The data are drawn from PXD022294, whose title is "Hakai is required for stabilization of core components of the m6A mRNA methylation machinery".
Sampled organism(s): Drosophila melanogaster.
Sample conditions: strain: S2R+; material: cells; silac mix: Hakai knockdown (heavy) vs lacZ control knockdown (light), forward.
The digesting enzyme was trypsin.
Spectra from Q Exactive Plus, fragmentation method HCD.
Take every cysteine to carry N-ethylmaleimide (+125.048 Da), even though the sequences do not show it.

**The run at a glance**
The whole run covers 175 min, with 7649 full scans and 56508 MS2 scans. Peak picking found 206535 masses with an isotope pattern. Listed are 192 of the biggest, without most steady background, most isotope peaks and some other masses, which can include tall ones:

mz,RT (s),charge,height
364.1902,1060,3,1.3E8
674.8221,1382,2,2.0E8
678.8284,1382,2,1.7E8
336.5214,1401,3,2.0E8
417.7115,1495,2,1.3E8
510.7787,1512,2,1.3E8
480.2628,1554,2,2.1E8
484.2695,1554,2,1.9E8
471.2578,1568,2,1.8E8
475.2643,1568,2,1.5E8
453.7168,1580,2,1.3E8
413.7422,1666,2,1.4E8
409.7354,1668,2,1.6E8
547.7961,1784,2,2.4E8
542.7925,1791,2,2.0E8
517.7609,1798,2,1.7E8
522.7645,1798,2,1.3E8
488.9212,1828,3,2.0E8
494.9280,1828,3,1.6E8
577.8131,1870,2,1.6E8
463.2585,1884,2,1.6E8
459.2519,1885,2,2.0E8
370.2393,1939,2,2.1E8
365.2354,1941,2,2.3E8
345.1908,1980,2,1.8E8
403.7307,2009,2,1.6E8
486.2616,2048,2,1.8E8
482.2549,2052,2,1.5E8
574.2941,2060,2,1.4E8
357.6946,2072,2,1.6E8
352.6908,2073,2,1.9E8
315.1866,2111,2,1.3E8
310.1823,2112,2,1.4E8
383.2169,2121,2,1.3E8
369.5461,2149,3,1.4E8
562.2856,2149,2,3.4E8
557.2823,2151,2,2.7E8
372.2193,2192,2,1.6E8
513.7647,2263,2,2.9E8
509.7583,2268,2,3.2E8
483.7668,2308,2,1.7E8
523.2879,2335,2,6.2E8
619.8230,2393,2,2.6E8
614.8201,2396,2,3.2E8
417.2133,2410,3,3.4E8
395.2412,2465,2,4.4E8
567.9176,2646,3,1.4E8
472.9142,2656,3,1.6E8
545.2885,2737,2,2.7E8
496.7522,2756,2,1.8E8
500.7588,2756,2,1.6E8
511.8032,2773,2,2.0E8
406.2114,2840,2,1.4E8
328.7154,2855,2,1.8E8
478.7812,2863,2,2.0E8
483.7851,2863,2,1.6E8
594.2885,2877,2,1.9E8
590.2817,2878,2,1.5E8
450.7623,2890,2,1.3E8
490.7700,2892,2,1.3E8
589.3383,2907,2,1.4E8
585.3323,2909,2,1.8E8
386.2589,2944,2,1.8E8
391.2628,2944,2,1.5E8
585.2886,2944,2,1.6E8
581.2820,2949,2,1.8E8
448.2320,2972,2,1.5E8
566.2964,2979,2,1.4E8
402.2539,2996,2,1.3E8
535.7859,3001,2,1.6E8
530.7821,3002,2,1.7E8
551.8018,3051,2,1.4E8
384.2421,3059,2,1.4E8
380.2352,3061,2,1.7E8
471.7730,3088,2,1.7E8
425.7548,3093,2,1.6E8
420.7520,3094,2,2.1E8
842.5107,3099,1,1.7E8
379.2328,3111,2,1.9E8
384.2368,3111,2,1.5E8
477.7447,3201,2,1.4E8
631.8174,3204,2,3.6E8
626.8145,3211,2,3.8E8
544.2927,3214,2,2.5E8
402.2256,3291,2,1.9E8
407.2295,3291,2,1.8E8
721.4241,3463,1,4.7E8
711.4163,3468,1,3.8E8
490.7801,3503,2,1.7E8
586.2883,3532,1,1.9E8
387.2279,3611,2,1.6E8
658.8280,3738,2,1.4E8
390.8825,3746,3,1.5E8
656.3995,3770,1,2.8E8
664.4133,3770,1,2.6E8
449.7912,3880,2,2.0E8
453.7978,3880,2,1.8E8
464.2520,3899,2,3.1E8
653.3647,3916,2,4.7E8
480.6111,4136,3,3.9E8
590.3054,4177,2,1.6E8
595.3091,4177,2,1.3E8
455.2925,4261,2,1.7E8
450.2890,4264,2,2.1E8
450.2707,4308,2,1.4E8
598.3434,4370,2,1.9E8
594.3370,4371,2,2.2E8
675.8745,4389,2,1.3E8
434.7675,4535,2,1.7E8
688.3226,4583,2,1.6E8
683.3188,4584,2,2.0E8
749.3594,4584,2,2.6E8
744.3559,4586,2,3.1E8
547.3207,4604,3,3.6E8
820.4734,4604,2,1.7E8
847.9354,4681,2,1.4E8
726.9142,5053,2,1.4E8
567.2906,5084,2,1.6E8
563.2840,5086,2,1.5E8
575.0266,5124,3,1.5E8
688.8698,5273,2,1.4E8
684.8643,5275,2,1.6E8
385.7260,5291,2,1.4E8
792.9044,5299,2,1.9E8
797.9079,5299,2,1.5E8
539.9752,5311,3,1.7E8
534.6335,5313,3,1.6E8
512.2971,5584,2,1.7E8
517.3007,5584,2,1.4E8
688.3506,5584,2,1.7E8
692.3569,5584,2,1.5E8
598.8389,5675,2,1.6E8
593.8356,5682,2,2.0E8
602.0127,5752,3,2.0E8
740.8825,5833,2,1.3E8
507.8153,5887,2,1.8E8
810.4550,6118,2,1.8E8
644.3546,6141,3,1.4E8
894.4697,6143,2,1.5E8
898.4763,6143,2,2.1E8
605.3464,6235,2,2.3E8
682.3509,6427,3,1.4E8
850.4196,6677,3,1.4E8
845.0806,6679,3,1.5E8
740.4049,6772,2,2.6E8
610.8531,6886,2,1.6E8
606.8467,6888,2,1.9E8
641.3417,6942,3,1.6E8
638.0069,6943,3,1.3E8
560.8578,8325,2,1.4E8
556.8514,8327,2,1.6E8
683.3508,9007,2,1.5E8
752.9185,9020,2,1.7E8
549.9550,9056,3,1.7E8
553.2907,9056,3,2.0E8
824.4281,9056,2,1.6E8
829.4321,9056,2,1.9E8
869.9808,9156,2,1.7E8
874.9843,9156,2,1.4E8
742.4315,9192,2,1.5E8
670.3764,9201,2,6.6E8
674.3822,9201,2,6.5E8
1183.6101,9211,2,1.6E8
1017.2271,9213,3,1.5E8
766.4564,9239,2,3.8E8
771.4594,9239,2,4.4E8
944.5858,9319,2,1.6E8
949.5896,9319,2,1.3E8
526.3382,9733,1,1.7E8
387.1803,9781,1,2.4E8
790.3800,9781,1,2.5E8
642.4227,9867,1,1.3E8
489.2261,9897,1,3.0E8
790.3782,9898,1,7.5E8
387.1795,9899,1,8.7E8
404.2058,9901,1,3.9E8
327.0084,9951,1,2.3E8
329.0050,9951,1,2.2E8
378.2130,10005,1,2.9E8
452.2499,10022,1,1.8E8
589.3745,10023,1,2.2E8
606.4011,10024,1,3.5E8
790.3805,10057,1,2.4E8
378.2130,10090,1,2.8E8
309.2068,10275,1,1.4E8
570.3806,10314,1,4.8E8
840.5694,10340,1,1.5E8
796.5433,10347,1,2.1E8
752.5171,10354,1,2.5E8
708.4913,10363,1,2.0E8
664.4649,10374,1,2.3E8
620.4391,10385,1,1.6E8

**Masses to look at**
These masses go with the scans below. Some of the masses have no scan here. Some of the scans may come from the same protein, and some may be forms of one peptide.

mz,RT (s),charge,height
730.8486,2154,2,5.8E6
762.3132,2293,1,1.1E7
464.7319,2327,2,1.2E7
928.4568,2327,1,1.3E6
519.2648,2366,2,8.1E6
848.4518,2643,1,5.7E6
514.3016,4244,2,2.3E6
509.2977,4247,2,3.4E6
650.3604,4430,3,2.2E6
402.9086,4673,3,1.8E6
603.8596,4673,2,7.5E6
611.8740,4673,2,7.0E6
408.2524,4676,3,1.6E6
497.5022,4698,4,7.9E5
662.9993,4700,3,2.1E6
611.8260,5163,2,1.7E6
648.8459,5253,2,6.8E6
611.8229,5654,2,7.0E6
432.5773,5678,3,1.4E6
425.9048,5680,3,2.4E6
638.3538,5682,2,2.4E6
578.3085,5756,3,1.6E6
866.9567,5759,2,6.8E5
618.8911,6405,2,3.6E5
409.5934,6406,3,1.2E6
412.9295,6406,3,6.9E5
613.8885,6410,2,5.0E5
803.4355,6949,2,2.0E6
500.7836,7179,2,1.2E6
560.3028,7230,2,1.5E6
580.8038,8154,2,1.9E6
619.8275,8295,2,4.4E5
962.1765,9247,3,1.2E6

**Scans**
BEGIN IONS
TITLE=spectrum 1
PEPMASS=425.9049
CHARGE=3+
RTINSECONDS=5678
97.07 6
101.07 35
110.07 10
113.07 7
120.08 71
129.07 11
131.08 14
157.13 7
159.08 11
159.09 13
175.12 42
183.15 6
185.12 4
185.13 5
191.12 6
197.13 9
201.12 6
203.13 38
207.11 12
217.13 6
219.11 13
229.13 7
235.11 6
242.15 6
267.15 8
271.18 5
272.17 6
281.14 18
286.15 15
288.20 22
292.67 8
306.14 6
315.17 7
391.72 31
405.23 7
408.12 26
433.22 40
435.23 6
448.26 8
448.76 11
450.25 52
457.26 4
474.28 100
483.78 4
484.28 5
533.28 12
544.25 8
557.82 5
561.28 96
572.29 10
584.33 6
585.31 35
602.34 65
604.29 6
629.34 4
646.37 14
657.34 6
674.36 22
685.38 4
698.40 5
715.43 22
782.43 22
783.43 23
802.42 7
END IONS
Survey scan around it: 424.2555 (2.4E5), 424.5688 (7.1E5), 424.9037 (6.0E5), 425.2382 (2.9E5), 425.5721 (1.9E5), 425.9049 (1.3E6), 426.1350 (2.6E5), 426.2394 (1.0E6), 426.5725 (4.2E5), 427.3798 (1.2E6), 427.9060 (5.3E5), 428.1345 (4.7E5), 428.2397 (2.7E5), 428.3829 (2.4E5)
Fragment assignments: y1 +R 175.12, y2 +L 288.20, y3 +W 474.28, y4 +Q 602.34, y5 +L 715.43, b2 +RE 286.15, b3 +F 433.22, b4 +Q 561.28, b4 2+ 281.14, b5 +L 674.36, b6 +Q 802.42, y2-NH3 271.18, y3-NH3 457.26, y3-NH3 2+ 229.13, y4-H2O 584.33, y4-NH3 585.31, y5-NH3 698.40, b4-NH3 544.25, b5-NH3 657.34, a3 405.23, a4 533.28, a5 646.37, int QL 242.15, Q immonium 101.07, F immonium 120.08, W immonium 159.09
Best candidate: REFQLQWLR
Conf.: 99%
Likely interfering peptide: ASFALPLHYPR [z=3] - b2 159.08, y2 272.17, b3 306.14, y3 435.23, y4 572.29, y5 685.38, y6 782.43

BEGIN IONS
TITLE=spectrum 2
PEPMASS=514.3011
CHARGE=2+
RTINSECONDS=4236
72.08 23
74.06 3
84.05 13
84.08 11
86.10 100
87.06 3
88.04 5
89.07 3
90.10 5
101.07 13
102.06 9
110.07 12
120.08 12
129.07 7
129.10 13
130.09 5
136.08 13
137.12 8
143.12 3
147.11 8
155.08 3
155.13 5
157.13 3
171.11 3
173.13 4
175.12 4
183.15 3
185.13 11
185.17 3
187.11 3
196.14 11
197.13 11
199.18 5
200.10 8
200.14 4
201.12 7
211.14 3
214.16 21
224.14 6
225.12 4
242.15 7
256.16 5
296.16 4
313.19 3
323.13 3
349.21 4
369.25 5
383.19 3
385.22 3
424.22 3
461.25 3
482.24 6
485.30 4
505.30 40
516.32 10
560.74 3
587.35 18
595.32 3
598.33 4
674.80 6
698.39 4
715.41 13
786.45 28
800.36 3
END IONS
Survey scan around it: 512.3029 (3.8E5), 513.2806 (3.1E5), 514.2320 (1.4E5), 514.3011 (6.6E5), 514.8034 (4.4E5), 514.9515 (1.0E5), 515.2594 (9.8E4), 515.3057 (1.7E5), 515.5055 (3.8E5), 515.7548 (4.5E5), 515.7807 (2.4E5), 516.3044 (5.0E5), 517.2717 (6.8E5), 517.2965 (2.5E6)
Fragment assignments: y1 +R(+10) 185.13, y2 +A 256.16, y3 +L 369.25, y4 +F 516.32, y5 +A 587.35, y6 +Q 715.41, y7 +A 786.45, b2 +QI 242.15, b3 +A 313.19, y6-NH3 698.39, y7-NH3 2+ 385.22, b2-H2O 224.14, b2-NH3 225.12, b3-NH3 296.16, b4-NH3 424.22, a1 101.07, a2 214.16, precursor-H2O 2+ 505.30, int AQ 200.10, Q-NH3 immonium 84.05, L/I immonium 86.10, F immonium 120.08
Best candidate: QIAQAFLAR(+10)
Conf.: 99%

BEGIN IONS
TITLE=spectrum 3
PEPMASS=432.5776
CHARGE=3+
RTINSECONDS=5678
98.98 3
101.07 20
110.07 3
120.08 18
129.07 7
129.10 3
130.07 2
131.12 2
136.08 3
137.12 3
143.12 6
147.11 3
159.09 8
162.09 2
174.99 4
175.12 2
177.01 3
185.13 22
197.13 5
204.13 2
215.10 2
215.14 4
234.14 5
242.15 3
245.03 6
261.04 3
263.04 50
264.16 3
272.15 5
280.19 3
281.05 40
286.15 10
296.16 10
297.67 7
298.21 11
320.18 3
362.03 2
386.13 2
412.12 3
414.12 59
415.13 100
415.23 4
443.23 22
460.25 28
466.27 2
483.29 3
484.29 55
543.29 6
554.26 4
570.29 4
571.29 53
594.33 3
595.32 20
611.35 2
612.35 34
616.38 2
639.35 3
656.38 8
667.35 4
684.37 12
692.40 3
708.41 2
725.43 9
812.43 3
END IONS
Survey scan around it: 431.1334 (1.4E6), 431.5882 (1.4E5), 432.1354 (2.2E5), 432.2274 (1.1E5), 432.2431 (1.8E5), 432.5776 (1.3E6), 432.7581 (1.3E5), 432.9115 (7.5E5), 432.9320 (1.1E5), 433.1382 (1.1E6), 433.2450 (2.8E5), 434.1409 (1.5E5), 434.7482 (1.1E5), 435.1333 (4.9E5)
Fragment assignments: y1 +R(+10) 185.13, y2 +L 298.21, y3 +W 484.29, y4 +Q 612.35, y5 +L 725.43, b2 +R(+10)E 296.16, b3 +F 443.23, b4 +Q 571.29, b4 2+ 286.15, b5 +L 684.37, b6 +Q 812.43, y3-NH3 2+ 234.14, y4-NH3 595.32, y5-NH3 708.41, b4-NH3 554.26, b5-NH3 667.35, a3 415.23, a4 543.29, a5 656.38, int QL 242.15, Q immonium 101.07, F immonium 120.08, W immonium 159.09
Best candidate: R(+10)EFQLQWLR(+10)
Conf.: 99%

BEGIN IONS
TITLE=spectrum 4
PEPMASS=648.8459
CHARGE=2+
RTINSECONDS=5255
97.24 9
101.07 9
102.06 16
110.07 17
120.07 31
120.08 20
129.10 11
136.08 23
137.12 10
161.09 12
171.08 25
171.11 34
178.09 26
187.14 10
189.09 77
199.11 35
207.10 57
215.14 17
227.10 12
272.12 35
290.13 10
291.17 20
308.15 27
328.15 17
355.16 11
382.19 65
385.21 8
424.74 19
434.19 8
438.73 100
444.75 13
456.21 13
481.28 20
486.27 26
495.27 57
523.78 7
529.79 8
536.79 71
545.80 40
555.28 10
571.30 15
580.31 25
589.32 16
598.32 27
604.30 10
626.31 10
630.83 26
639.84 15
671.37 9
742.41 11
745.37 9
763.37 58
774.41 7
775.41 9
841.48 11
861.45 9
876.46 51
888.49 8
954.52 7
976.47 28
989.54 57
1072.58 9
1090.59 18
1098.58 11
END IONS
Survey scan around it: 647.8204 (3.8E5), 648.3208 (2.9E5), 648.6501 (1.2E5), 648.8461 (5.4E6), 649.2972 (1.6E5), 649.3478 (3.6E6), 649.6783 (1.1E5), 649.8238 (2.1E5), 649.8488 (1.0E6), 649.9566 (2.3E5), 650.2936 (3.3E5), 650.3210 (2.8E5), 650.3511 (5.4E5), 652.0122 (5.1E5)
Fragment assignments: y1 +T 120.07, y2 +S 207.10, y3 +T 308.15, y6 +HIL 671.37, y7 +A 742.41, y8 +V 841.48, y10 +EQ 1098.58, y11 2+ +P 598.32, b2 +TP 199.11, b3 +E 328.15, b4 +Q 456.21, b5 +V 555.28, b6 +A 626.31, b7 +H 763.37, b7 2+ 382.19, b8 +I 876.46, b8 2+ 438.73, b9 +L 989.54, b9 2+ 495.27, b10 +T 1090.59, b10 2+ 545.80, b11 2+ +S 589.32, y1-H2O 102.06, y2-H2O 189.09, y3-H2O 290.13, b7-H2O 745.37, b9-H2O 2+ 486.27, b10-H2O 1072.58, b10-H2O 2+ 536.79, b11-H2O 2+ 580.31, a2 171.11, precursor-H2O 2+ 639.84, int LT-CO 187.14, int LT 215.14, int PE 227.10, int PEQ 355.16, Q immonium 101.07, H immonium 110.07
Best candidate: TPEQVAHILTST
Conf.: 99%

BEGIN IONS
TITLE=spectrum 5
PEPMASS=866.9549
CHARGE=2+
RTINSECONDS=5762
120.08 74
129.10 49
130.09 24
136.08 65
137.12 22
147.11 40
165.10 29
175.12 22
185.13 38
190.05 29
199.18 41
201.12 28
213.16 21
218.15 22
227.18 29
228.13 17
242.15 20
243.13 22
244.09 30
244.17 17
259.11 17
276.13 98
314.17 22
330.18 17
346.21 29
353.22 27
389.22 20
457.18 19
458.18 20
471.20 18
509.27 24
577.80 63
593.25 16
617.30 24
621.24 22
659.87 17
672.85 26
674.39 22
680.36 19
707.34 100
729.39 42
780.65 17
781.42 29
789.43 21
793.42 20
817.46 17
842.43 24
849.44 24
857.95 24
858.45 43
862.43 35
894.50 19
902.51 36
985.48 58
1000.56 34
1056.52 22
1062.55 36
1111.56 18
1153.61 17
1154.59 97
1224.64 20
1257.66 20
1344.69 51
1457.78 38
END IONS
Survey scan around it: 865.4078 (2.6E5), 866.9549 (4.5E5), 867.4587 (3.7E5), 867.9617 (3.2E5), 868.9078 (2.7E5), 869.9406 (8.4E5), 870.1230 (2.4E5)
Fragment assignments: y1 +K 147.11, y2 +A 218.15, y4 +GA 346.21, y5 +Y 509.27, y9 1000.56, y12 +GAE 1257.66, y13 +S 1344.69, y13 2+ 672.85, y14 +L 1457.78, y14 2+ 729.39, y15 2+ +Q 793.42, b2 +FQ 276.13, b3 +L 389.22, b10 1111.56, b11 +L 1224.64, y1-H2O 129.10, y1-NH3 130.09, y2-NH3 201.12, b2-NH3 259.11, precursor-H2O 2+ 857.95, precursor-NH3 2+ 858.45, F immonium 120.08, Y immonium 136.08
Best candidate: FQLSGAEHQLLYGAAK
Conf.: 99%

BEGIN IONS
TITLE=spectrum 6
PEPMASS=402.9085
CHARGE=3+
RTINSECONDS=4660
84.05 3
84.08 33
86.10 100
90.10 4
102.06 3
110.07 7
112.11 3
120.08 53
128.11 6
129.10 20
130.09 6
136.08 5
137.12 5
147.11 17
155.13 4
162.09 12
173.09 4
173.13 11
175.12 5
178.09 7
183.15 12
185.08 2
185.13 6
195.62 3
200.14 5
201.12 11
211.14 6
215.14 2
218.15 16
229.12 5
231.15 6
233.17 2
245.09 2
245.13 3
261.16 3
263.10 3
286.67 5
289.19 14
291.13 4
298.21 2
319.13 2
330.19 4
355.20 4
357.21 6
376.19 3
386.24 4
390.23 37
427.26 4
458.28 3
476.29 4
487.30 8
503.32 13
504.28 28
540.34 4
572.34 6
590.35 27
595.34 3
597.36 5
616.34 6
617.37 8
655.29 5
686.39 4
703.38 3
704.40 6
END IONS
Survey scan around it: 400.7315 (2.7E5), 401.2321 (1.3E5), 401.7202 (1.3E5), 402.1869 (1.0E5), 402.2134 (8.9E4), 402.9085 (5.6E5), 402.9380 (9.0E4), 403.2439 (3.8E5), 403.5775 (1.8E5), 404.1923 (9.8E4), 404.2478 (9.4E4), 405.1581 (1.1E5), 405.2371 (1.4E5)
Fragment assignments: y1 +K 147.11, y2 +A 218.15, y3 +A 289.19, y4 +T 390.23, y4 2+ 195.62, y5 +L 503.32, y6 +S 590.35, b3 +KVE 357.21, b4 +F 504.28, b5 +L 617.37, b6 +S 704.40, y1-H2O 129.10, y1-NH3 130.09, y2-H2O 200.14, y2-NH3 201.12, y6-H2O 572.34, y6-H2O 2+ 286.67, b2-NH3 211.14, b6-H2O 686.39, a4 476.29, int TA 173.09, int LT 215.14, int VE 229.12, int FL-CO 233.17, int FL 261.16, int VEF 376.19, E-H2O immonium 84.05, K-NH3 immonium 84.08, L/I immonium 86.10, E immonium 102.06, F immonium 120.08
Best candidate: KVEFLSLTAAK
Conf.: 99%

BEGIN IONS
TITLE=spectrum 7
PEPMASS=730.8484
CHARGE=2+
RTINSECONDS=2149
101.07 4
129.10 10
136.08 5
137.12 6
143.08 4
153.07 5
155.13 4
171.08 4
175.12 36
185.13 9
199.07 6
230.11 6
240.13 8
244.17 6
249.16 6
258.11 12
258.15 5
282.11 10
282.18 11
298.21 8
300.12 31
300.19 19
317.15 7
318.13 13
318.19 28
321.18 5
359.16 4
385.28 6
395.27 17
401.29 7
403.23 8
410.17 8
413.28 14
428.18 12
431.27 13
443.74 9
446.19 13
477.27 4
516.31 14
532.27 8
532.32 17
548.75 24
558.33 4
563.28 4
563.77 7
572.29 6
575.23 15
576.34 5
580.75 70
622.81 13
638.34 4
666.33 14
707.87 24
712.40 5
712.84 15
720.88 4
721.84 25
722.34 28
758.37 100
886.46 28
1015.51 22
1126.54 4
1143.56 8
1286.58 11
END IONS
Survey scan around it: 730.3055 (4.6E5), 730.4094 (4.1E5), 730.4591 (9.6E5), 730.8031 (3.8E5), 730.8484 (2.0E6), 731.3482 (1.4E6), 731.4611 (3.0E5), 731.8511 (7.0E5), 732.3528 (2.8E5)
Fragment assignments: y1 +R 175.12, y3 +LD 403.23, y4 +E 532.27, y6 +PE 758.37, y7 +K 886.46, y7 2+ 443.74, y8 +E 1015.51, y9 +Q 1143.56, y9 2+ 572.29, y10 2+ +T 622.81, y11 2+ +S 666.33, b3 +(ac)-SST 318.13, b4 +Q 446.19, b5 +E 575.23, b11 1286.58, y9-NH3 1126.54, y9-H2O 2+ 563.28, y9-NH3 2+ 563.77, b2-H2O 199.07, b3-H2O 300.12, b4-H2O 428.18, precursor-H2O 2+ 721.84, int TQ 230.11, int EK-H2O 240.13, int QE 258.11, int EK 258.15, int STQ 317.15, int TQE 359.16, Q immonium 101.07, precursor-H2O 2+ M+1 722.34
Best candidate: (ac)-SSTQEKPEELDR
Conf.: 99%

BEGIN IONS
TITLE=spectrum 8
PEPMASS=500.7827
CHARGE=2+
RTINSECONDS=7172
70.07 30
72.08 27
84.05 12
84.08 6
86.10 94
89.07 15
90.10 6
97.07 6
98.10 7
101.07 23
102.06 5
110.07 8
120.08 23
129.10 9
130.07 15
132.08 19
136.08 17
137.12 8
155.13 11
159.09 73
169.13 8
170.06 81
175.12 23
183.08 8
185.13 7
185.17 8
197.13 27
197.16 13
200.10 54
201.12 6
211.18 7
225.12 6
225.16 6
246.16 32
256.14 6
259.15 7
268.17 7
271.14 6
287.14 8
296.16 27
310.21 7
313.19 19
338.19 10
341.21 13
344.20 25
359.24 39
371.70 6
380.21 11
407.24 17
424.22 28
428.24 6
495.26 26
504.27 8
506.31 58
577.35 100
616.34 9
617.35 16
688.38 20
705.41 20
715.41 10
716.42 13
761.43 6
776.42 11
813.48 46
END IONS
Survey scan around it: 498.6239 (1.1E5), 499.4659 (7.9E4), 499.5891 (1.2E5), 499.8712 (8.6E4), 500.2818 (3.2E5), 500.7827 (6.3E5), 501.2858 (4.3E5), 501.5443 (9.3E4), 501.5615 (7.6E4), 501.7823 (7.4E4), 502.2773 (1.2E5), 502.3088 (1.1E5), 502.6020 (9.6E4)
Fragment assignments: y1 +R 175.12, y2 +A 246.16, y3 +L 359.24, y4 +F 506.31, y5 +A 577.35, y6 +Q 705.41, b2 +(pyro)-QI 225.12, b3 +A 296.16, b4 +Q 424.22, b5 +A 495.26, y6-NH3 688.38, y7-NH3 2+ 380.21, a1 84.05, a2 197.13, a3 268.17, int IA 185.13, int AQ 200.10, int AQA 271.14, int IAQ 313.19, L/I immonium 86.10, Q immonium 101.07, F immonium 120.08
Best candidate: (pyro)-QIAQAFLAR
Conf.: 99%

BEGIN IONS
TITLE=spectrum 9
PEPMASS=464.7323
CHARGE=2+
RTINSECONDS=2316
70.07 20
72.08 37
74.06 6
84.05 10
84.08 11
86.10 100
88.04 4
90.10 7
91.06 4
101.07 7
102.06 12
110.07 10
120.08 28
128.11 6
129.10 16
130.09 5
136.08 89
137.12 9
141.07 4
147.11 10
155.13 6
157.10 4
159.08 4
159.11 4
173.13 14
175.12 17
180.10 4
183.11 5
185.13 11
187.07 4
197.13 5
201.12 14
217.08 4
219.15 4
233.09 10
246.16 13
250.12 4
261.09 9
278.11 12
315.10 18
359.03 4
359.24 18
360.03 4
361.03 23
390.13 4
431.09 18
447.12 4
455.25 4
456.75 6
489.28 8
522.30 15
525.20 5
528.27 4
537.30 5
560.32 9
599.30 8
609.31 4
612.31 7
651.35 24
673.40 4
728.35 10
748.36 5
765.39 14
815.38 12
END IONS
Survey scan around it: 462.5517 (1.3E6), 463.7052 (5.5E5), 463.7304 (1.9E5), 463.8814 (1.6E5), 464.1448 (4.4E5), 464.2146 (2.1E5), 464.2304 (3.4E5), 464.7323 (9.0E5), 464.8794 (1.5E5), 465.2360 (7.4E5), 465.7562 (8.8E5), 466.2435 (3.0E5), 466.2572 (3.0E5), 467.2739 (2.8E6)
Fragment assignments: y1 +R 175.12, y2 +A 246.16, y3 +L 359.24, y4 +Y 522.30, y5 +E 651.35, y6 +N 765.39, b2 +YN 278.11, y6-NH3 748.36, b2-NH3 261.09, b3-NH3 390.13, a2 250.12, int LA 185.13, E-H2O immonium 84.05, L/I immonium 86.10, E immonium 102.06, Y immonium 136.08
Best candidate: YNEYLAR
Conf.: 99%

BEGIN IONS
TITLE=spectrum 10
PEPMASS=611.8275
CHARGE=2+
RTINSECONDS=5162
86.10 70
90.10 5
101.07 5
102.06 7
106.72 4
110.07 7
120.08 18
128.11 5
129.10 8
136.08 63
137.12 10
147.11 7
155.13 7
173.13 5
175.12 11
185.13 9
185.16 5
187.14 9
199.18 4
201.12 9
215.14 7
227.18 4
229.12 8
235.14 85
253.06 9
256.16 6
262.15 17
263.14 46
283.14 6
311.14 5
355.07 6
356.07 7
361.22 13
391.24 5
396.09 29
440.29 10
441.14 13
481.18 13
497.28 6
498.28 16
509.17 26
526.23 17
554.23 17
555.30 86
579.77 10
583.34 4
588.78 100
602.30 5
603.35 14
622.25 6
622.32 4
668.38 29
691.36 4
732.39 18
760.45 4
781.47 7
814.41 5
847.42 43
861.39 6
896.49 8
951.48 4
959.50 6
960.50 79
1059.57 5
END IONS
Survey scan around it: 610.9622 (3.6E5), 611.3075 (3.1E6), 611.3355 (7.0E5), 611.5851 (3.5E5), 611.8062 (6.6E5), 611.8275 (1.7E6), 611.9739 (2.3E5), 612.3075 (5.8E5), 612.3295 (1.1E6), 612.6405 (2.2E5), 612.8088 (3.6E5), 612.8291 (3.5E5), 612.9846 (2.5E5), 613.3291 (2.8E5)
Fragment assignments: y1 +R(+10) 185.13, y2 +A 256.16, y4 +AI 440.29, y5 +Y 603.35, y6 +E 732.39, y7 +D 847.42, y8 +I 960.50, y9 +V 1059.57, b2 +YV 263.14, a2 235.14, int ID-CO 201.12, int ID 229.12, L/I immonium 86.10, E immonium 102.06, Y immonium 136.08
Best candidate: YVIDEYAIAR(+10)
Conf.: 90%

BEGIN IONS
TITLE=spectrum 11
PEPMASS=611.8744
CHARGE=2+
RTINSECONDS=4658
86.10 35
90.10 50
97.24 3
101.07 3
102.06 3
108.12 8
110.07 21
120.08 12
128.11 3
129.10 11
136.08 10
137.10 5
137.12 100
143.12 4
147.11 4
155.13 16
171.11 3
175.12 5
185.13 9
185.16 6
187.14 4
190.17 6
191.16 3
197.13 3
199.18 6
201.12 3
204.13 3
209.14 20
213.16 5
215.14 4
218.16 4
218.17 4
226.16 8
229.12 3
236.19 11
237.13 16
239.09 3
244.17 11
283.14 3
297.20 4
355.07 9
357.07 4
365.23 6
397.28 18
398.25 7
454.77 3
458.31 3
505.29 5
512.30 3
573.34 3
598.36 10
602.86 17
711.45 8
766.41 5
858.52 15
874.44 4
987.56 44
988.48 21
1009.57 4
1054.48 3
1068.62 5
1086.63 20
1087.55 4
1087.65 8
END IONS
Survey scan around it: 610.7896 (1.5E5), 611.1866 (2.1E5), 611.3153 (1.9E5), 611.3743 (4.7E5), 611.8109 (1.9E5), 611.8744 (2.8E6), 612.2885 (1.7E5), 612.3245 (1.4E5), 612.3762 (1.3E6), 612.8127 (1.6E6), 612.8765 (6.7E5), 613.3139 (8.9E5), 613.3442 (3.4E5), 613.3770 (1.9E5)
Fragment assignments: y1 +K(+8) 155.13, y2 +A 226.16, y3 +A 297.20, y4 +T 398.25, y6 +SL 598.36, y7 +L 711.45, y8 +F 858.52, y9 +E 987.56, y10 +V 1086.63, b2 +K(+8)V 236.19, b3 +E 365.23, b4 +F 512.30, b10 1068.62, y1-H2O 137.12, y2-NH3 209.14, b2-H2O 218.17, b8-H2O 2+ 454.77, precursor-H2O 2+ 602.86, L/I immonium 86.10, E immonium 102.06, F immonium 120.08
Best candidate: K(+8)VEFLSLTAAK(+8)
Conf.: 99%

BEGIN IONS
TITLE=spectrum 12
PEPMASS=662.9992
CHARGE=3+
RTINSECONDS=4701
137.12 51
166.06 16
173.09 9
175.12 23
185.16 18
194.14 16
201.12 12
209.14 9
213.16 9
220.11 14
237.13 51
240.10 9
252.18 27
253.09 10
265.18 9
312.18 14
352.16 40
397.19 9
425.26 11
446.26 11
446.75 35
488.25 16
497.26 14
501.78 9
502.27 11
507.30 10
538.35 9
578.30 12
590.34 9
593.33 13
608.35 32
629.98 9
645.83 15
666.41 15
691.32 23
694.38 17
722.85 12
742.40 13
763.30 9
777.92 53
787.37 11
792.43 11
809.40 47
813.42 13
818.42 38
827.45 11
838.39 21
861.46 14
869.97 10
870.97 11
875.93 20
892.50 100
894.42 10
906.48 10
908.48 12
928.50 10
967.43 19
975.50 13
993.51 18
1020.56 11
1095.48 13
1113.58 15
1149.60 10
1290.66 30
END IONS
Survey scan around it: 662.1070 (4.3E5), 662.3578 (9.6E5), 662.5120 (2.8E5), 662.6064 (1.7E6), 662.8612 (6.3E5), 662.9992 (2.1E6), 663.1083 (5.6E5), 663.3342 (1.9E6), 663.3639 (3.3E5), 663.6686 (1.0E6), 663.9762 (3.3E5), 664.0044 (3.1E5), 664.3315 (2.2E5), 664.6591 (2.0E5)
Fragment assignments: y1 +R 175.12, y2 +H 312.18, y3 +L 425.26, y4 +L 538.35, y5 +Q 666.41, y7 +PE 892.50, y7 2+ 446.75, y8 +Q 1020.56, y9 +E 1149.60, y14 2+ 818.42, y15 2+ +D 875.93, y16 3+ +H 629.98, b2 +VH 237.13, b3 +D 352.16, b7 691.32, b8 +F 838.39, b9 +E 967.43, b10 +Q 1095.48, y8-H2O 2+ 501.78, y8-NH3 2+ 502.27, y14-H2O 2+ 809.40, a2 209.14, int HD 253.09
Best candidate: VHDPANGFEQPEQLLHR
Conf.: 99%

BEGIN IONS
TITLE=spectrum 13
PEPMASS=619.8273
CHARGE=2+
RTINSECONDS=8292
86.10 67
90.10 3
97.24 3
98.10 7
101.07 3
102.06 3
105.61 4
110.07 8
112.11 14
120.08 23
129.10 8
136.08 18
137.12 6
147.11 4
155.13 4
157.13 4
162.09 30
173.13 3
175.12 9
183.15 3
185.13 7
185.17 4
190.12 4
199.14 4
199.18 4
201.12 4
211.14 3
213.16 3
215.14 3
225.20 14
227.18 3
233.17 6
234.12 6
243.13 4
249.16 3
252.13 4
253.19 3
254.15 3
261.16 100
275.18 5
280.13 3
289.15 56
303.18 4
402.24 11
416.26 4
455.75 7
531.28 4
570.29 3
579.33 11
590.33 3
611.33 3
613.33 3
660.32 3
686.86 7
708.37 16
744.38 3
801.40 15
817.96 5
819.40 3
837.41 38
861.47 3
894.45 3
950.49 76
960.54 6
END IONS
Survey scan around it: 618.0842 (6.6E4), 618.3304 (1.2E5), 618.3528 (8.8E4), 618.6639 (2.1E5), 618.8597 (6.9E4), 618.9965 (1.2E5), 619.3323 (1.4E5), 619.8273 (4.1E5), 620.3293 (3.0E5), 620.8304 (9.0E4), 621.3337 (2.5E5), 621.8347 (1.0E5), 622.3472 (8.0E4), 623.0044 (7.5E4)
Fragment assignments: y1 +R 175.12, y2 +Q 303.18, y3 +L 416.26, y4 +Y 579.33, y5 +E 708.37, y6 +E 837.41, y7 +L 950.49, b2 +(+26)-VY 289.15, b3 +L 402.24, b4 +E 531.28, b5 +E 660.32, y6-H2O 819.40, a1 98.10, a2 261.16, int LE-CO 215.14, int LE 243.13, L/I immonium 86.10, Q immonium 101.07, E immonium 102.06, Y immonium 136.08
Best candidate: (+26)-VYLEEYLQR
Conf.: 70%
Other possibilities: other [30%]

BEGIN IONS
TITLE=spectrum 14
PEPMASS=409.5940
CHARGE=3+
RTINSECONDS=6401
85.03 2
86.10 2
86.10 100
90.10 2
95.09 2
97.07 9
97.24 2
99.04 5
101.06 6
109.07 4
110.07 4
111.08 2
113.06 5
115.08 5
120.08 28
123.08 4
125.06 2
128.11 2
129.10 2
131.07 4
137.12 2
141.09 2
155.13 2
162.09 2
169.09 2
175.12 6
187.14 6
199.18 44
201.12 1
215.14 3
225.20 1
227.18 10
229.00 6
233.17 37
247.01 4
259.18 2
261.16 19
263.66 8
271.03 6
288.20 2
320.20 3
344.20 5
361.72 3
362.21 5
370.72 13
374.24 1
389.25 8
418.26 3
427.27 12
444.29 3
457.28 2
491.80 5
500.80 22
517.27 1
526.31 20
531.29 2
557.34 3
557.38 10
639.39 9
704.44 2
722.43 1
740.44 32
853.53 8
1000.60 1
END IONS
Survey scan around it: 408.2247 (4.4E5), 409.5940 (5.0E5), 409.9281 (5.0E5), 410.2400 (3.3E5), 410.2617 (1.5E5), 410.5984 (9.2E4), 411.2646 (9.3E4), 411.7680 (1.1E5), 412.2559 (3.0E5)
Fragment assignments: y1 +R 175.12, y2 +L 288.20, y3 +T 389.25, y4 +H 526.31, y4 2+ 263.66, y5 +I 639.39, y5 2+ 320.20, y6 +T 740.44, y6 2+ 370.72, y7 +L 853.53, y7 2+ 427.27, y8 +F 1000.60, y8 2+ 500.80, y9 2+ +I 557.34, b2 +II 227.18, b3 +F 374.24, y6-H2O 722.43, y6-H2O 2+ 361.72, y7-H2O 2+ 418.26, y8-H2O 2+ 491.80, a2 199.18, int LT-CO 187.14, int LT 215.14, int IF-CO 233.17, int IF 261.16, int FLT-H2O 344.20, int FLT 362.21, L/I immonium 86.10, H immonium 110.07, F immonium 120.08
Best candidate: IIFLTIHTLR
Conf.: 99%

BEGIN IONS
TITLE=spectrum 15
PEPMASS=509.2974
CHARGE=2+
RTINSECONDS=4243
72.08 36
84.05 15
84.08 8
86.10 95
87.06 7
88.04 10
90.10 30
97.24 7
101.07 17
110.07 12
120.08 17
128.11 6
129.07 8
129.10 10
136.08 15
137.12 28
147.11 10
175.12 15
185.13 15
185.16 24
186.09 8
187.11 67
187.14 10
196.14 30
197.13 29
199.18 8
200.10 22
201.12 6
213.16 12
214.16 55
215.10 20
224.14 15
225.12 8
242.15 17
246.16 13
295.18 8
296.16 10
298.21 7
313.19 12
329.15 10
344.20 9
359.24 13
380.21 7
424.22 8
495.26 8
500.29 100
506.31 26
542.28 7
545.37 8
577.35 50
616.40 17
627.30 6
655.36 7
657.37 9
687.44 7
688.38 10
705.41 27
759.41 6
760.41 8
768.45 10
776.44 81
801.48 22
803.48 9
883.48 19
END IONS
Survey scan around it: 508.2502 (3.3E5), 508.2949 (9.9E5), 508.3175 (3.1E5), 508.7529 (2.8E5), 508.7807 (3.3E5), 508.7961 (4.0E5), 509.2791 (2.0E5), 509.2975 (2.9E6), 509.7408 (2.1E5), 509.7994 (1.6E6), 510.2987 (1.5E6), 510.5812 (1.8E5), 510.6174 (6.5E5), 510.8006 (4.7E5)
Compared with scan 2, this peptide measures about 10.01 Da lighter. Shared peaks include that scan's b2 and b3. Shifted by that mass: that scan's y1 to 175.12, y2 to 246.16, y3 to 359.24, y4 to 506.31, y5 to 577.35.
Fragment assignments: y1 +R 175.12, y2 +A 246.16, y3 +L 359.24, y4 +F 506.31, y5 +A 577.35, y6 +Q 705.41, y7 +A 776.44, b2 +QI 242.15, b3 +A 313.19, y6-NH3 688.38, y7-NH3 759.41, y7-NH3 2+ 380.21, b2-H2O 224.14, b2-NH3 225.12, b3-H2O 295.18, b3-NH3 296.16, b4-NH3 424.22, b5-NH3 495.26, a1 101.07, a2 214.16, precursor-H2O 2+ 500.29, int IA 185.13, int AQ 200.10, Q-NH3 immonium 84.05, L/I immonium 86.10, F immonium 120.08
Best candidate: QIAQAFLAR
Conf.: 99%

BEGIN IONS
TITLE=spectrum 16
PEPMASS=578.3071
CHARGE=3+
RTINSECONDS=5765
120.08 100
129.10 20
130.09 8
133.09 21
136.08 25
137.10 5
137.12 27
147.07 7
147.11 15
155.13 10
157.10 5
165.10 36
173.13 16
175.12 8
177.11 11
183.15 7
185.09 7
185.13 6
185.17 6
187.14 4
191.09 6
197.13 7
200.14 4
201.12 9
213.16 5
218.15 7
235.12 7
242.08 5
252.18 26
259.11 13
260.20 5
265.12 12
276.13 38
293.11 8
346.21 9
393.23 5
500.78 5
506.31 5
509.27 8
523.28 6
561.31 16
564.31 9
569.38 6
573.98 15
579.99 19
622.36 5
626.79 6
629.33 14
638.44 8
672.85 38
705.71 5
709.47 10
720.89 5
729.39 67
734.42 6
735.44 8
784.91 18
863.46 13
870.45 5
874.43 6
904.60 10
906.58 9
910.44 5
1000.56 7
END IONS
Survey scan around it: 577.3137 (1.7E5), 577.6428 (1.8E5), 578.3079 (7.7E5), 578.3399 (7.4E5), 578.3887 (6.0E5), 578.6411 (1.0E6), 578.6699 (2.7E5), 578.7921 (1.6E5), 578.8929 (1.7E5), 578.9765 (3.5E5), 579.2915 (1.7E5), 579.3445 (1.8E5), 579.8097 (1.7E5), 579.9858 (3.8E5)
Same neutral mass as scan 5, at another charge and at about the same time. The peaks in common include scan 5's b2, y1, y2, y4, y5, y9, y13 2+ and y14 2+.
Fragment assignments: y1 +K 147.11, y2 +A 218.15, y4 +GA 346.21, y5 +Y 509.27, y6 +L 622.36, y7 +L 735.44, y9 +HQ 1000.56, y9 2+ 500.78, y12 2+ +GAE 629.33, y13 2+ +S 672.85, y14 2+ +L 729.39, b2 +FQ 276.13, y1-H2O 129.10, y1-NH3 130.09, y2-H2O 200.14, y2-NH3 201.12, b2-NH3 259.11, F immonium 120.08, Y immonium 136.08
Best candidate: FQLSGAEHQLLYGAAK
Conf.: 99%

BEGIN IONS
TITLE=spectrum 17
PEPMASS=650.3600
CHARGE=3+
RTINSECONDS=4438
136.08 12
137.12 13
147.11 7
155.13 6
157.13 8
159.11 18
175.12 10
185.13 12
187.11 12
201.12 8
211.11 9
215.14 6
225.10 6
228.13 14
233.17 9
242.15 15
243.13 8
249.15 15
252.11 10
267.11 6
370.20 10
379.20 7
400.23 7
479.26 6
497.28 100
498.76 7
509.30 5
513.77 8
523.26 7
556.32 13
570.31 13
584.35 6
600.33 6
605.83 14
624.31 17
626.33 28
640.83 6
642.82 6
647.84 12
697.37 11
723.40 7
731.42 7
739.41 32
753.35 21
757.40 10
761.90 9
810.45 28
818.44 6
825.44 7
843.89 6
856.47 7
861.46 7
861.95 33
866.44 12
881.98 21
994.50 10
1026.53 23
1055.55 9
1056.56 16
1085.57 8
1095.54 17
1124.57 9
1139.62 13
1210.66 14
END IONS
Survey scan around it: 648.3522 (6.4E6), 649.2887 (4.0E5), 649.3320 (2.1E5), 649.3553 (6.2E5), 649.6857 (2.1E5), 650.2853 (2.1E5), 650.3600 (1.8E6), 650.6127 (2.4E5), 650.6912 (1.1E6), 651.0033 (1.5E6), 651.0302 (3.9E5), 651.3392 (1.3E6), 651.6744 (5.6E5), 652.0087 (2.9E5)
Fragment assignments: y1 +R 175.12, y3 +PQ 400.23, y4 +P 497.28, y4 2+ 249.15, y5 +E 626.33, y6 +L 739.41, y7 +A 810.45, y17 2+ 881.98, b2 +SV 187.11, b5 +LQR 584.35, b11 1026.53, b11 2+ 513.77, b12 +L 1139.62, b12 2+ 570.31, b13 +A 1210.66, b13 2+ 605.83, a2 159.11, int LA-CO 157.13, int LA 185.13, int LE-CO 215.14, int LQ 242.15, int LE 243.13
Best candidate: SVLQRPSGGSGLALEPPQR
Conf.: 99%

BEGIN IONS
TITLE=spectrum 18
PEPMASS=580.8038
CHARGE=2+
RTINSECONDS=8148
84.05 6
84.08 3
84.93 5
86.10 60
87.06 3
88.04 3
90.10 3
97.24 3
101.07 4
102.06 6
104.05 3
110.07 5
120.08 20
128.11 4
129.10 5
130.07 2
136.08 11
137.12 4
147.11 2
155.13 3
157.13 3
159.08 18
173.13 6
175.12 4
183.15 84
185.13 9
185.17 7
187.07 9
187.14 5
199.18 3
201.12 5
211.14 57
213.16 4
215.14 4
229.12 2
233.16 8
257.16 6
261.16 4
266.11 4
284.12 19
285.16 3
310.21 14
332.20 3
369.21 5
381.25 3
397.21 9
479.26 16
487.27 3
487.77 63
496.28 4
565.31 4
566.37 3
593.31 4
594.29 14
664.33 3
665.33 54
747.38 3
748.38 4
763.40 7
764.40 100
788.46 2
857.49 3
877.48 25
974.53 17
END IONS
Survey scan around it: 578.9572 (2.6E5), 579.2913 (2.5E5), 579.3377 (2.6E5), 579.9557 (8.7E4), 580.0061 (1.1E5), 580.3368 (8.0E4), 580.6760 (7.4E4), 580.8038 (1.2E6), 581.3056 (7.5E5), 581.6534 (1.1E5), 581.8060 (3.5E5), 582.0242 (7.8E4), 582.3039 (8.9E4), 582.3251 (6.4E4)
Fragment assignments: y1 +R(+10) 185.13, y2 +F 332.20, y3 +F 479.26, y4 +D 594.29, y5 +A 665.33, y6 +V 764.40, y7 +I 877.48, y8 +P 974.53, y8 2+ 487.77, b2 +DA 187.07, b3 +P 284.12, b4 +I 397.21, b5 +V 496.28, y6-NH3 747.38, b3-H2O 266.11, b7-H2O 664.33, a1 88.04, a2 159.08, a4 369.21, int PI-CO 183.15, int IV-CO 185.17, int PI 211.14, int IV 213.16, int PIV 310.21, int APIV 381.25, L/I immonium 86.10, F immonium 120.08
Best candidate: DAPIVADFFR(+10)
Conf.: 99%

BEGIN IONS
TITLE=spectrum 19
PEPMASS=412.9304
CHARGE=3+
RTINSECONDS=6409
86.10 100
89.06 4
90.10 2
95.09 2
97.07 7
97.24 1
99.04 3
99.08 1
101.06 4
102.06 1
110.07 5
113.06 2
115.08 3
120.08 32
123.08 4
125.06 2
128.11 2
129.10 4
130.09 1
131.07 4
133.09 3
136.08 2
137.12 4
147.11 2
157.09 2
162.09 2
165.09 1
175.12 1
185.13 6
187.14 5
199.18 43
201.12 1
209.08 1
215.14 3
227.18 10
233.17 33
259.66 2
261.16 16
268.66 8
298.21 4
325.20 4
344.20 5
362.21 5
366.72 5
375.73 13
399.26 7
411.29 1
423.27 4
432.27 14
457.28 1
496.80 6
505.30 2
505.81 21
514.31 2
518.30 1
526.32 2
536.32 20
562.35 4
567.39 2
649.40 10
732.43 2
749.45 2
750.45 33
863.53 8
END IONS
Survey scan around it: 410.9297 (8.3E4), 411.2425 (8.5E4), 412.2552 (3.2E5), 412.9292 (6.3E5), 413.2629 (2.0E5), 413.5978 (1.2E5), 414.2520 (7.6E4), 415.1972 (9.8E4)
Against scan 14, this peptide measures about 10.01 Da heavier. The peaks in common include scan 14's b2. Moved by the same mass, divided by the ion's charge: scan 14's y1 to 185.13, y2 to 298.21, y3 to 399.26, y4 to 536.32, y4 2+ to 268.66.
Fragment assignments: y1 +R(+10) 185.13, y2 +L 298.21, y3 +T 399.26, y4 +H 536.32, y4 2+ 268.66, y5 +I 649.40, y5 2+ 325.20, y6 +T 750.45, y6 2+ 375.73, y7 +L 863.53, y7 2+ 432.27, y8 2+ +F 505.81, y9 2+ +I 562.35, b2 +II 227.18, y4-H2O 518.30, y4-H2O 2+ 259.66, y6-H2O 2+ 366.72, y7-H2O 2+ 423.27, y8-H2O 2+ 496.80, a2 199.18, int LT-CO 187.14, int LT 215.14, int IF-CO 233.17, int IF 261.16, int FLT-H2O 344.20, int FLT 362.21, L/I immonium 86.10, H immonium 110.07, F immonium 120.08
Best candidate: IIFLTIHTLR(+10)
Conf.: 99%

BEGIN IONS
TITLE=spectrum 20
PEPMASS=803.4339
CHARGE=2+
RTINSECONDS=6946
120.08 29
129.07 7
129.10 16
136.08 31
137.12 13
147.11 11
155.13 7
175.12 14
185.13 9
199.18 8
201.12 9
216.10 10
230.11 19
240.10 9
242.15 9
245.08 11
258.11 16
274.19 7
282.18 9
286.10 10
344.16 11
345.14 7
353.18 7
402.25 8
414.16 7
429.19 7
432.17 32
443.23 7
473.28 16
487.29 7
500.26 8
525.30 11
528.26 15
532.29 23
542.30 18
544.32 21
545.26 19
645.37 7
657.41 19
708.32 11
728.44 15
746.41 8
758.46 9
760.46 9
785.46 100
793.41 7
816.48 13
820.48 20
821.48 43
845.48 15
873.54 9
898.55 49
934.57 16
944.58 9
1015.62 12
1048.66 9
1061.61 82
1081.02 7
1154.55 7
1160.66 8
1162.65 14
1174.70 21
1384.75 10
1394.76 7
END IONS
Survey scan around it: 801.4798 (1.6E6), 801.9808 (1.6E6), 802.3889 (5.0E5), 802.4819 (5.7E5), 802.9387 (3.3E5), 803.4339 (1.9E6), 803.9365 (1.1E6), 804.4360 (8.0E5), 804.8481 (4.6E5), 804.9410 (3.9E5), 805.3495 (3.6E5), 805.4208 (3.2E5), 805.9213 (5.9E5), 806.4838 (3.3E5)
Fragment assignments: y1 +R 175.12, y2 +V 274.19, y3 +Q 402.25, y4 +A 473.28, y5 +A 544.32, y6 +L 657.41, y7 +A 728.44, y8 +G 785.46, y9 +L 898.55, y10 +Y 1061.61, y11 +I 1174.70, b4 432.17, b5 +I 545.26, b6 +Y 708.32, b3-H2O 286.10, b4-H2O 414.16, int GA 129.07, int AL 185.13, int EQ-CO 230.11, int EQ-H2O 240.10, int QI 242.15, int EQ 258.11, int SEQ 345.14, Y immonium 136.08
Best candidate: SSEQIYLGALAAQVR
Conf.: 99%

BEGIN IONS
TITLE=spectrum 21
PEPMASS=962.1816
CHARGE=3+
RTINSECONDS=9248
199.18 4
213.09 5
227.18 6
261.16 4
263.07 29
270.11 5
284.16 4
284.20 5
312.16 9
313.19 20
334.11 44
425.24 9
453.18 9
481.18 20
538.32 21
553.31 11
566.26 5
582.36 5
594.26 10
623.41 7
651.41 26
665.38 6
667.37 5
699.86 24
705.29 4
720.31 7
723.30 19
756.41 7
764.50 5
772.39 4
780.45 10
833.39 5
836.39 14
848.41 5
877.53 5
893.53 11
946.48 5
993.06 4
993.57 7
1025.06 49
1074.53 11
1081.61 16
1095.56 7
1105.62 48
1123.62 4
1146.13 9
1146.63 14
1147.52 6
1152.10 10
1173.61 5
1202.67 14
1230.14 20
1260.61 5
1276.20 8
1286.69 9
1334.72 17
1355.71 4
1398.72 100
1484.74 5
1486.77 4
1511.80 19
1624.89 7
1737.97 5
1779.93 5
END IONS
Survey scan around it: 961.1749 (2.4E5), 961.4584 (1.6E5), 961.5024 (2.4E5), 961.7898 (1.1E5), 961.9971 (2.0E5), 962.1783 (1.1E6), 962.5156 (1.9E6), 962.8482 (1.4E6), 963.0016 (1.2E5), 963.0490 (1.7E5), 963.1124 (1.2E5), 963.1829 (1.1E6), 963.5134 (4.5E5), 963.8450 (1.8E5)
Fragment assignments: y6 720.31, y7 +I 833.39, y8 +L 946.48, y9 +Q 1074.53, y10 +V 1173.61, y12 +PQ 1398.72, y12 2+ 699.86, y13 +L 1511.80, y13 2+ 756.41, y14 +L 1624.89, y15 +L 1737.97, y18 2+ +PDV 1025.06, y19 2+ +L 1081.61, y20 2+ +E 1146.13, y21 2+ +L 1202.67, y22 2+ +F 1276.20, b2 +M(ox)D 263.07, b3 +A 334.11, b4 +F 481.18, b5 +L 594.26, b6 +E 723.30, b7 +L 836.39, b11 1260.61, b24 2+ 1355.71, y12-CH4SO 1334.72, y18-CH4SO 2+ 993.06, b3-CH4SO 270.11, b6-H2O 705.29, b7-CH4SO 772.39, a4 453.18, a5 566.26, int LL-CO 199.18, int PD 213.09, int LL 227.18, int FL 261.16, int PDV 312.16, int LPDV 425.24, int PDVLL 538.32, int PDVLLL 651.41, y18-CH4SO 2+ M+1 993.57, y20 2+ M+1 1146.63
Best candidate: M(ox)DAFLELPDVLLLPQVQLIM(ox)SSSHR
Conf.: 90%

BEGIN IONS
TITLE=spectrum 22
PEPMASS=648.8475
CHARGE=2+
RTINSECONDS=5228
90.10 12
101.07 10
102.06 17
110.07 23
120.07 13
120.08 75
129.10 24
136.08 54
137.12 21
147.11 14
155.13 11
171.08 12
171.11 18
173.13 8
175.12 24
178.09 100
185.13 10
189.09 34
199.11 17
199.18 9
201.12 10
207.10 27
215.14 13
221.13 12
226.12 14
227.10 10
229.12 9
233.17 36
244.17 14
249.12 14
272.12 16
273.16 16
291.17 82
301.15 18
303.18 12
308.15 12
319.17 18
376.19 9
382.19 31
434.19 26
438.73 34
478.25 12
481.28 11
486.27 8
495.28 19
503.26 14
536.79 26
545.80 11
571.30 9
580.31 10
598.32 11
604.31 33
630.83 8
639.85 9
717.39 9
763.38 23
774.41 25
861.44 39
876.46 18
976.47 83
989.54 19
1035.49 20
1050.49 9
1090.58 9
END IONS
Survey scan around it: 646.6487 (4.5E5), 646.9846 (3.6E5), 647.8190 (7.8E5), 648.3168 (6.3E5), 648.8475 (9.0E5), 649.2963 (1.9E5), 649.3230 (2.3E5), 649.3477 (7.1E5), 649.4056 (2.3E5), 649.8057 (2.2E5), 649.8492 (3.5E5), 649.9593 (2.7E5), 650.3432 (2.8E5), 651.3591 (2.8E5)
Same precursor as scan 4 and at about the same time. The peaks in common include that scan's b8 2+, b9, b9 2+, b10 2+, y1, y2, y3 and y11 2+.
Fragment assignments: y1 +T 120.07, y2 +S 207.10, y3 +T 308.15, y11 2+ 598.32, b2 +TP 199.11, b7 763.38, b7 2+ 382.19, b8 +I 876.46, b8 2+ 438.73, b9 +L 989.54, b9 2+ 495.28, b10 2+ +T 545.80, y1-H2O 102.06, y2-H2O 189.09, b9-H2O 2+ 486.27, b10-H2O 2+ 536.79, b11-H2O 2+ 580.31, a2 171.11, Q immonium 101.07, H immonium 110.07
Best candidate: TPEQVAHILTST
Conf.: 99%

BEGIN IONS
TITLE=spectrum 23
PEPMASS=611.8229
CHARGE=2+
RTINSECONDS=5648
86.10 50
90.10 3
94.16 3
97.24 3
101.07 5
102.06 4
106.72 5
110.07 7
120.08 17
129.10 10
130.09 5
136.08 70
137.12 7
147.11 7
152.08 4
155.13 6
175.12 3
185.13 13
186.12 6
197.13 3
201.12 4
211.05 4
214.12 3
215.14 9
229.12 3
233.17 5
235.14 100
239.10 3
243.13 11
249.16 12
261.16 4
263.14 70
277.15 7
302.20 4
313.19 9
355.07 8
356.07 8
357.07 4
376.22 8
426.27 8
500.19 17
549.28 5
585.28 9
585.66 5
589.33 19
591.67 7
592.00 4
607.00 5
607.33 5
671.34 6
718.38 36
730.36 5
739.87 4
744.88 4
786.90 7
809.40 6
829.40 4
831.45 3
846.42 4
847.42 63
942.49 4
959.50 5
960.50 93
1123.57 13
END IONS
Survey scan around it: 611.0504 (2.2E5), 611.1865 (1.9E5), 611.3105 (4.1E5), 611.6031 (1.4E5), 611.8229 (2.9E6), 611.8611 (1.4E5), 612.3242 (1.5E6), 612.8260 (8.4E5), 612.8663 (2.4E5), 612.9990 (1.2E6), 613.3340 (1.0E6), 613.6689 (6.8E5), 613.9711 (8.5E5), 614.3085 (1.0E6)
Fragment assignments: y1 +R(+10) 185.13, y2 +Q 313.19, y3 +L 426.27, y4 +Y 589.33, y5 +E 718.38, y6 +E 847.42, y7 +L 960.50, y8 +Y 1123.57, b2 +VY 263.14, b3 +L 376.22, y6-H2O 829.40, y7-H2O 942.49, a2 235.14, int LE-CO 215.14, int LE 243.13, int YL-CO 249.16, int YL 277.15, L/I immonium 86.10, Q immonium 101.07, E immonium 102.06, Y immonium 136.08
Best candidate: VYLEEYLQR(+10)
Conf.: 99%

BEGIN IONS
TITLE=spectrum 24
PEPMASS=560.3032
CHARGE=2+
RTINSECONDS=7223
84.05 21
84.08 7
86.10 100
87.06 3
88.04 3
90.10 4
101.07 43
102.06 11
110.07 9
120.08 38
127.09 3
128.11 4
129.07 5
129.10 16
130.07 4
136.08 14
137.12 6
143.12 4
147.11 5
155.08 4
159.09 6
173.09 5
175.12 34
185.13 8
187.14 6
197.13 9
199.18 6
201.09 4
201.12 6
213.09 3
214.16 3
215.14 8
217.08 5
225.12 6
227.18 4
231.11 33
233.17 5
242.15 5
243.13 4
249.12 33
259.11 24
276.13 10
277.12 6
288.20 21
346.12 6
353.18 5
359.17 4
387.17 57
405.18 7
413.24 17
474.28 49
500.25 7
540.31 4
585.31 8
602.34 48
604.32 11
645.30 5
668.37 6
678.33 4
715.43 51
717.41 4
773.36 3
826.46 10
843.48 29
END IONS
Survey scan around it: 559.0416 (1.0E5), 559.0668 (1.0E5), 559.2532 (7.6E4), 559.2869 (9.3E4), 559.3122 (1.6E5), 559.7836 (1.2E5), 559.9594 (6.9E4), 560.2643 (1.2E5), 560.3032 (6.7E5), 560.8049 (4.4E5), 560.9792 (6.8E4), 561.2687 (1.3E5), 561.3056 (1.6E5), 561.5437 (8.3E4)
Compared with scan 1, this peptide measures about 156.10 Da lighter. Shared peaks include scan 1's y1, y2, y3, y4 and y5. Shifted by that mass: scan 1's b3 to 277.12 (b2 here), b4 to 405.18 (b3 here).
Fragment assignments: y1 +R 175.12, y2 +L 288.20, y3 +W 474.28, y4 +Q 602.34, y5 +L 715.43, y6 +Q 843.48, b2 +EF 277.12, b3 +Q 405.18, y4-NH3 585.31, y6-NH3 826.46, b2-H2O 259.11, b3-H2O 387.17, b4-H2O 500.25, a1 102.06, a2 249.12, int QL-CO 214.16, int QL 242.15, int FQ 276.13, E-H2O immonium 84.05, L/I immonium 86.10, Q immonium 101.07, F immonium 120.08, W immonium 159.09
Best candidate: EFQLQWLR
Conf.: 99%

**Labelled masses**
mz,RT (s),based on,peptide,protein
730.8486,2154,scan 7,(ac)-SSTQEKPEELDR,Cog6
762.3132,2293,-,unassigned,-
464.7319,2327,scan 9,YNEYLAR,eas
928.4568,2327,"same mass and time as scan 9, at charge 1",YNEYLAR,eas
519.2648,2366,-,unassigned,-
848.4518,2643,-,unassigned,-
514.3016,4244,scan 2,QIAQAFLAR(+10),Cog6
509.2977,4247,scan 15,QIAQAFLAR,Cog6
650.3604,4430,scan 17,SVLQRPSGGSGLALEPPQR,Cog6
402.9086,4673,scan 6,KVEFLSLTAAK,eas
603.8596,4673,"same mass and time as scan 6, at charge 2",KVEFLSLTAAK,eas
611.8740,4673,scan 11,K(+8)VEFLSLTAAK(+8),eas
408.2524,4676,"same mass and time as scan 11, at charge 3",K(+8)VEFLSLTAAK(+8),eas
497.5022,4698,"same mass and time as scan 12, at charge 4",VHDPANGFEQPEQLLHR,Cog6
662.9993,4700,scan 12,VHDPANGFEQPEQLLHR,Cog6
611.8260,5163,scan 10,YVIDEYAIAR(+10),Cog6
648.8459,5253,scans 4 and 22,TPEQVAHILTST,Cog6
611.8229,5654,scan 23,VYLEEYLQR(+10),eas
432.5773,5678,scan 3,R(+10)EFQLQWLR(+10),eas
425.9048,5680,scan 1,REFQLQWLR,eas
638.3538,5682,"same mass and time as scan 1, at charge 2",REFQLQWLR,eas
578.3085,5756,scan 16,FQLSGAEHQLLYGAAK,Cog6
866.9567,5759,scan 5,FQLSGAEHQLLYGAAK,Cog6
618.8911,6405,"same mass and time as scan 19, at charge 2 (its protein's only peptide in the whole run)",IIFLTIHTLR(+10),Hr78 (rests on one peptide)
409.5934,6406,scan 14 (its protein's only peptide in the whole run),IIFLTIHTLR,Hr78 (rests on one peptide)
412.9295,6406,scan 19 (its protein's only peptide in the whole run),IIFLTIHTLR(+10),Hr78 (rests on one peptide)
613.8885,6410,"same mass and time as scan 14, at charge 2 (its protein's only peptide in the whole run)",IIFLTIHTLR,Hr78 (rests on one peptide)
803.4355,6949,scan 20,SSEQIYLGALAAQVR,Cog6
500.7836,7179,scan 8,(pyro)-QIAQAFLAR,Cog6
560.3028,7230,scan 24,EFQLQWLR,eas
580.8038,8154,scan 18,DAPIVADFFR(+10),Cog6
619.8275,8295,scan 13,(+26)-VYLEEYLQR (uncertain),"eas, if the peptide is right"
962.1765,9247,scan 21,M(ox)DAFLELPDVLLLPQVQLIM(ox)SSSHR,Cog6

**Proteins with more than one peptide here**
- Scans 1, 3, 6, 9, 11, 23 and 24: 5 peptides of Ethanolamine kinase (eas, P54352). These scans cover residues 430-447 and 498-515 of its 518 residues. Scan 13 may belong here too.
- Scans 2, 4, 5, 7, 8, 10, 12, 15, 16, 17, 18, 20, 21 and 22: 10 peptides of Conserved oligomeric Golgi complex subunit 6 (Cog6, Q9V564). These scans cover residues 2-13, 130-164, 242-251, 385-418, 556-580 and 602-630 of its 630 residues.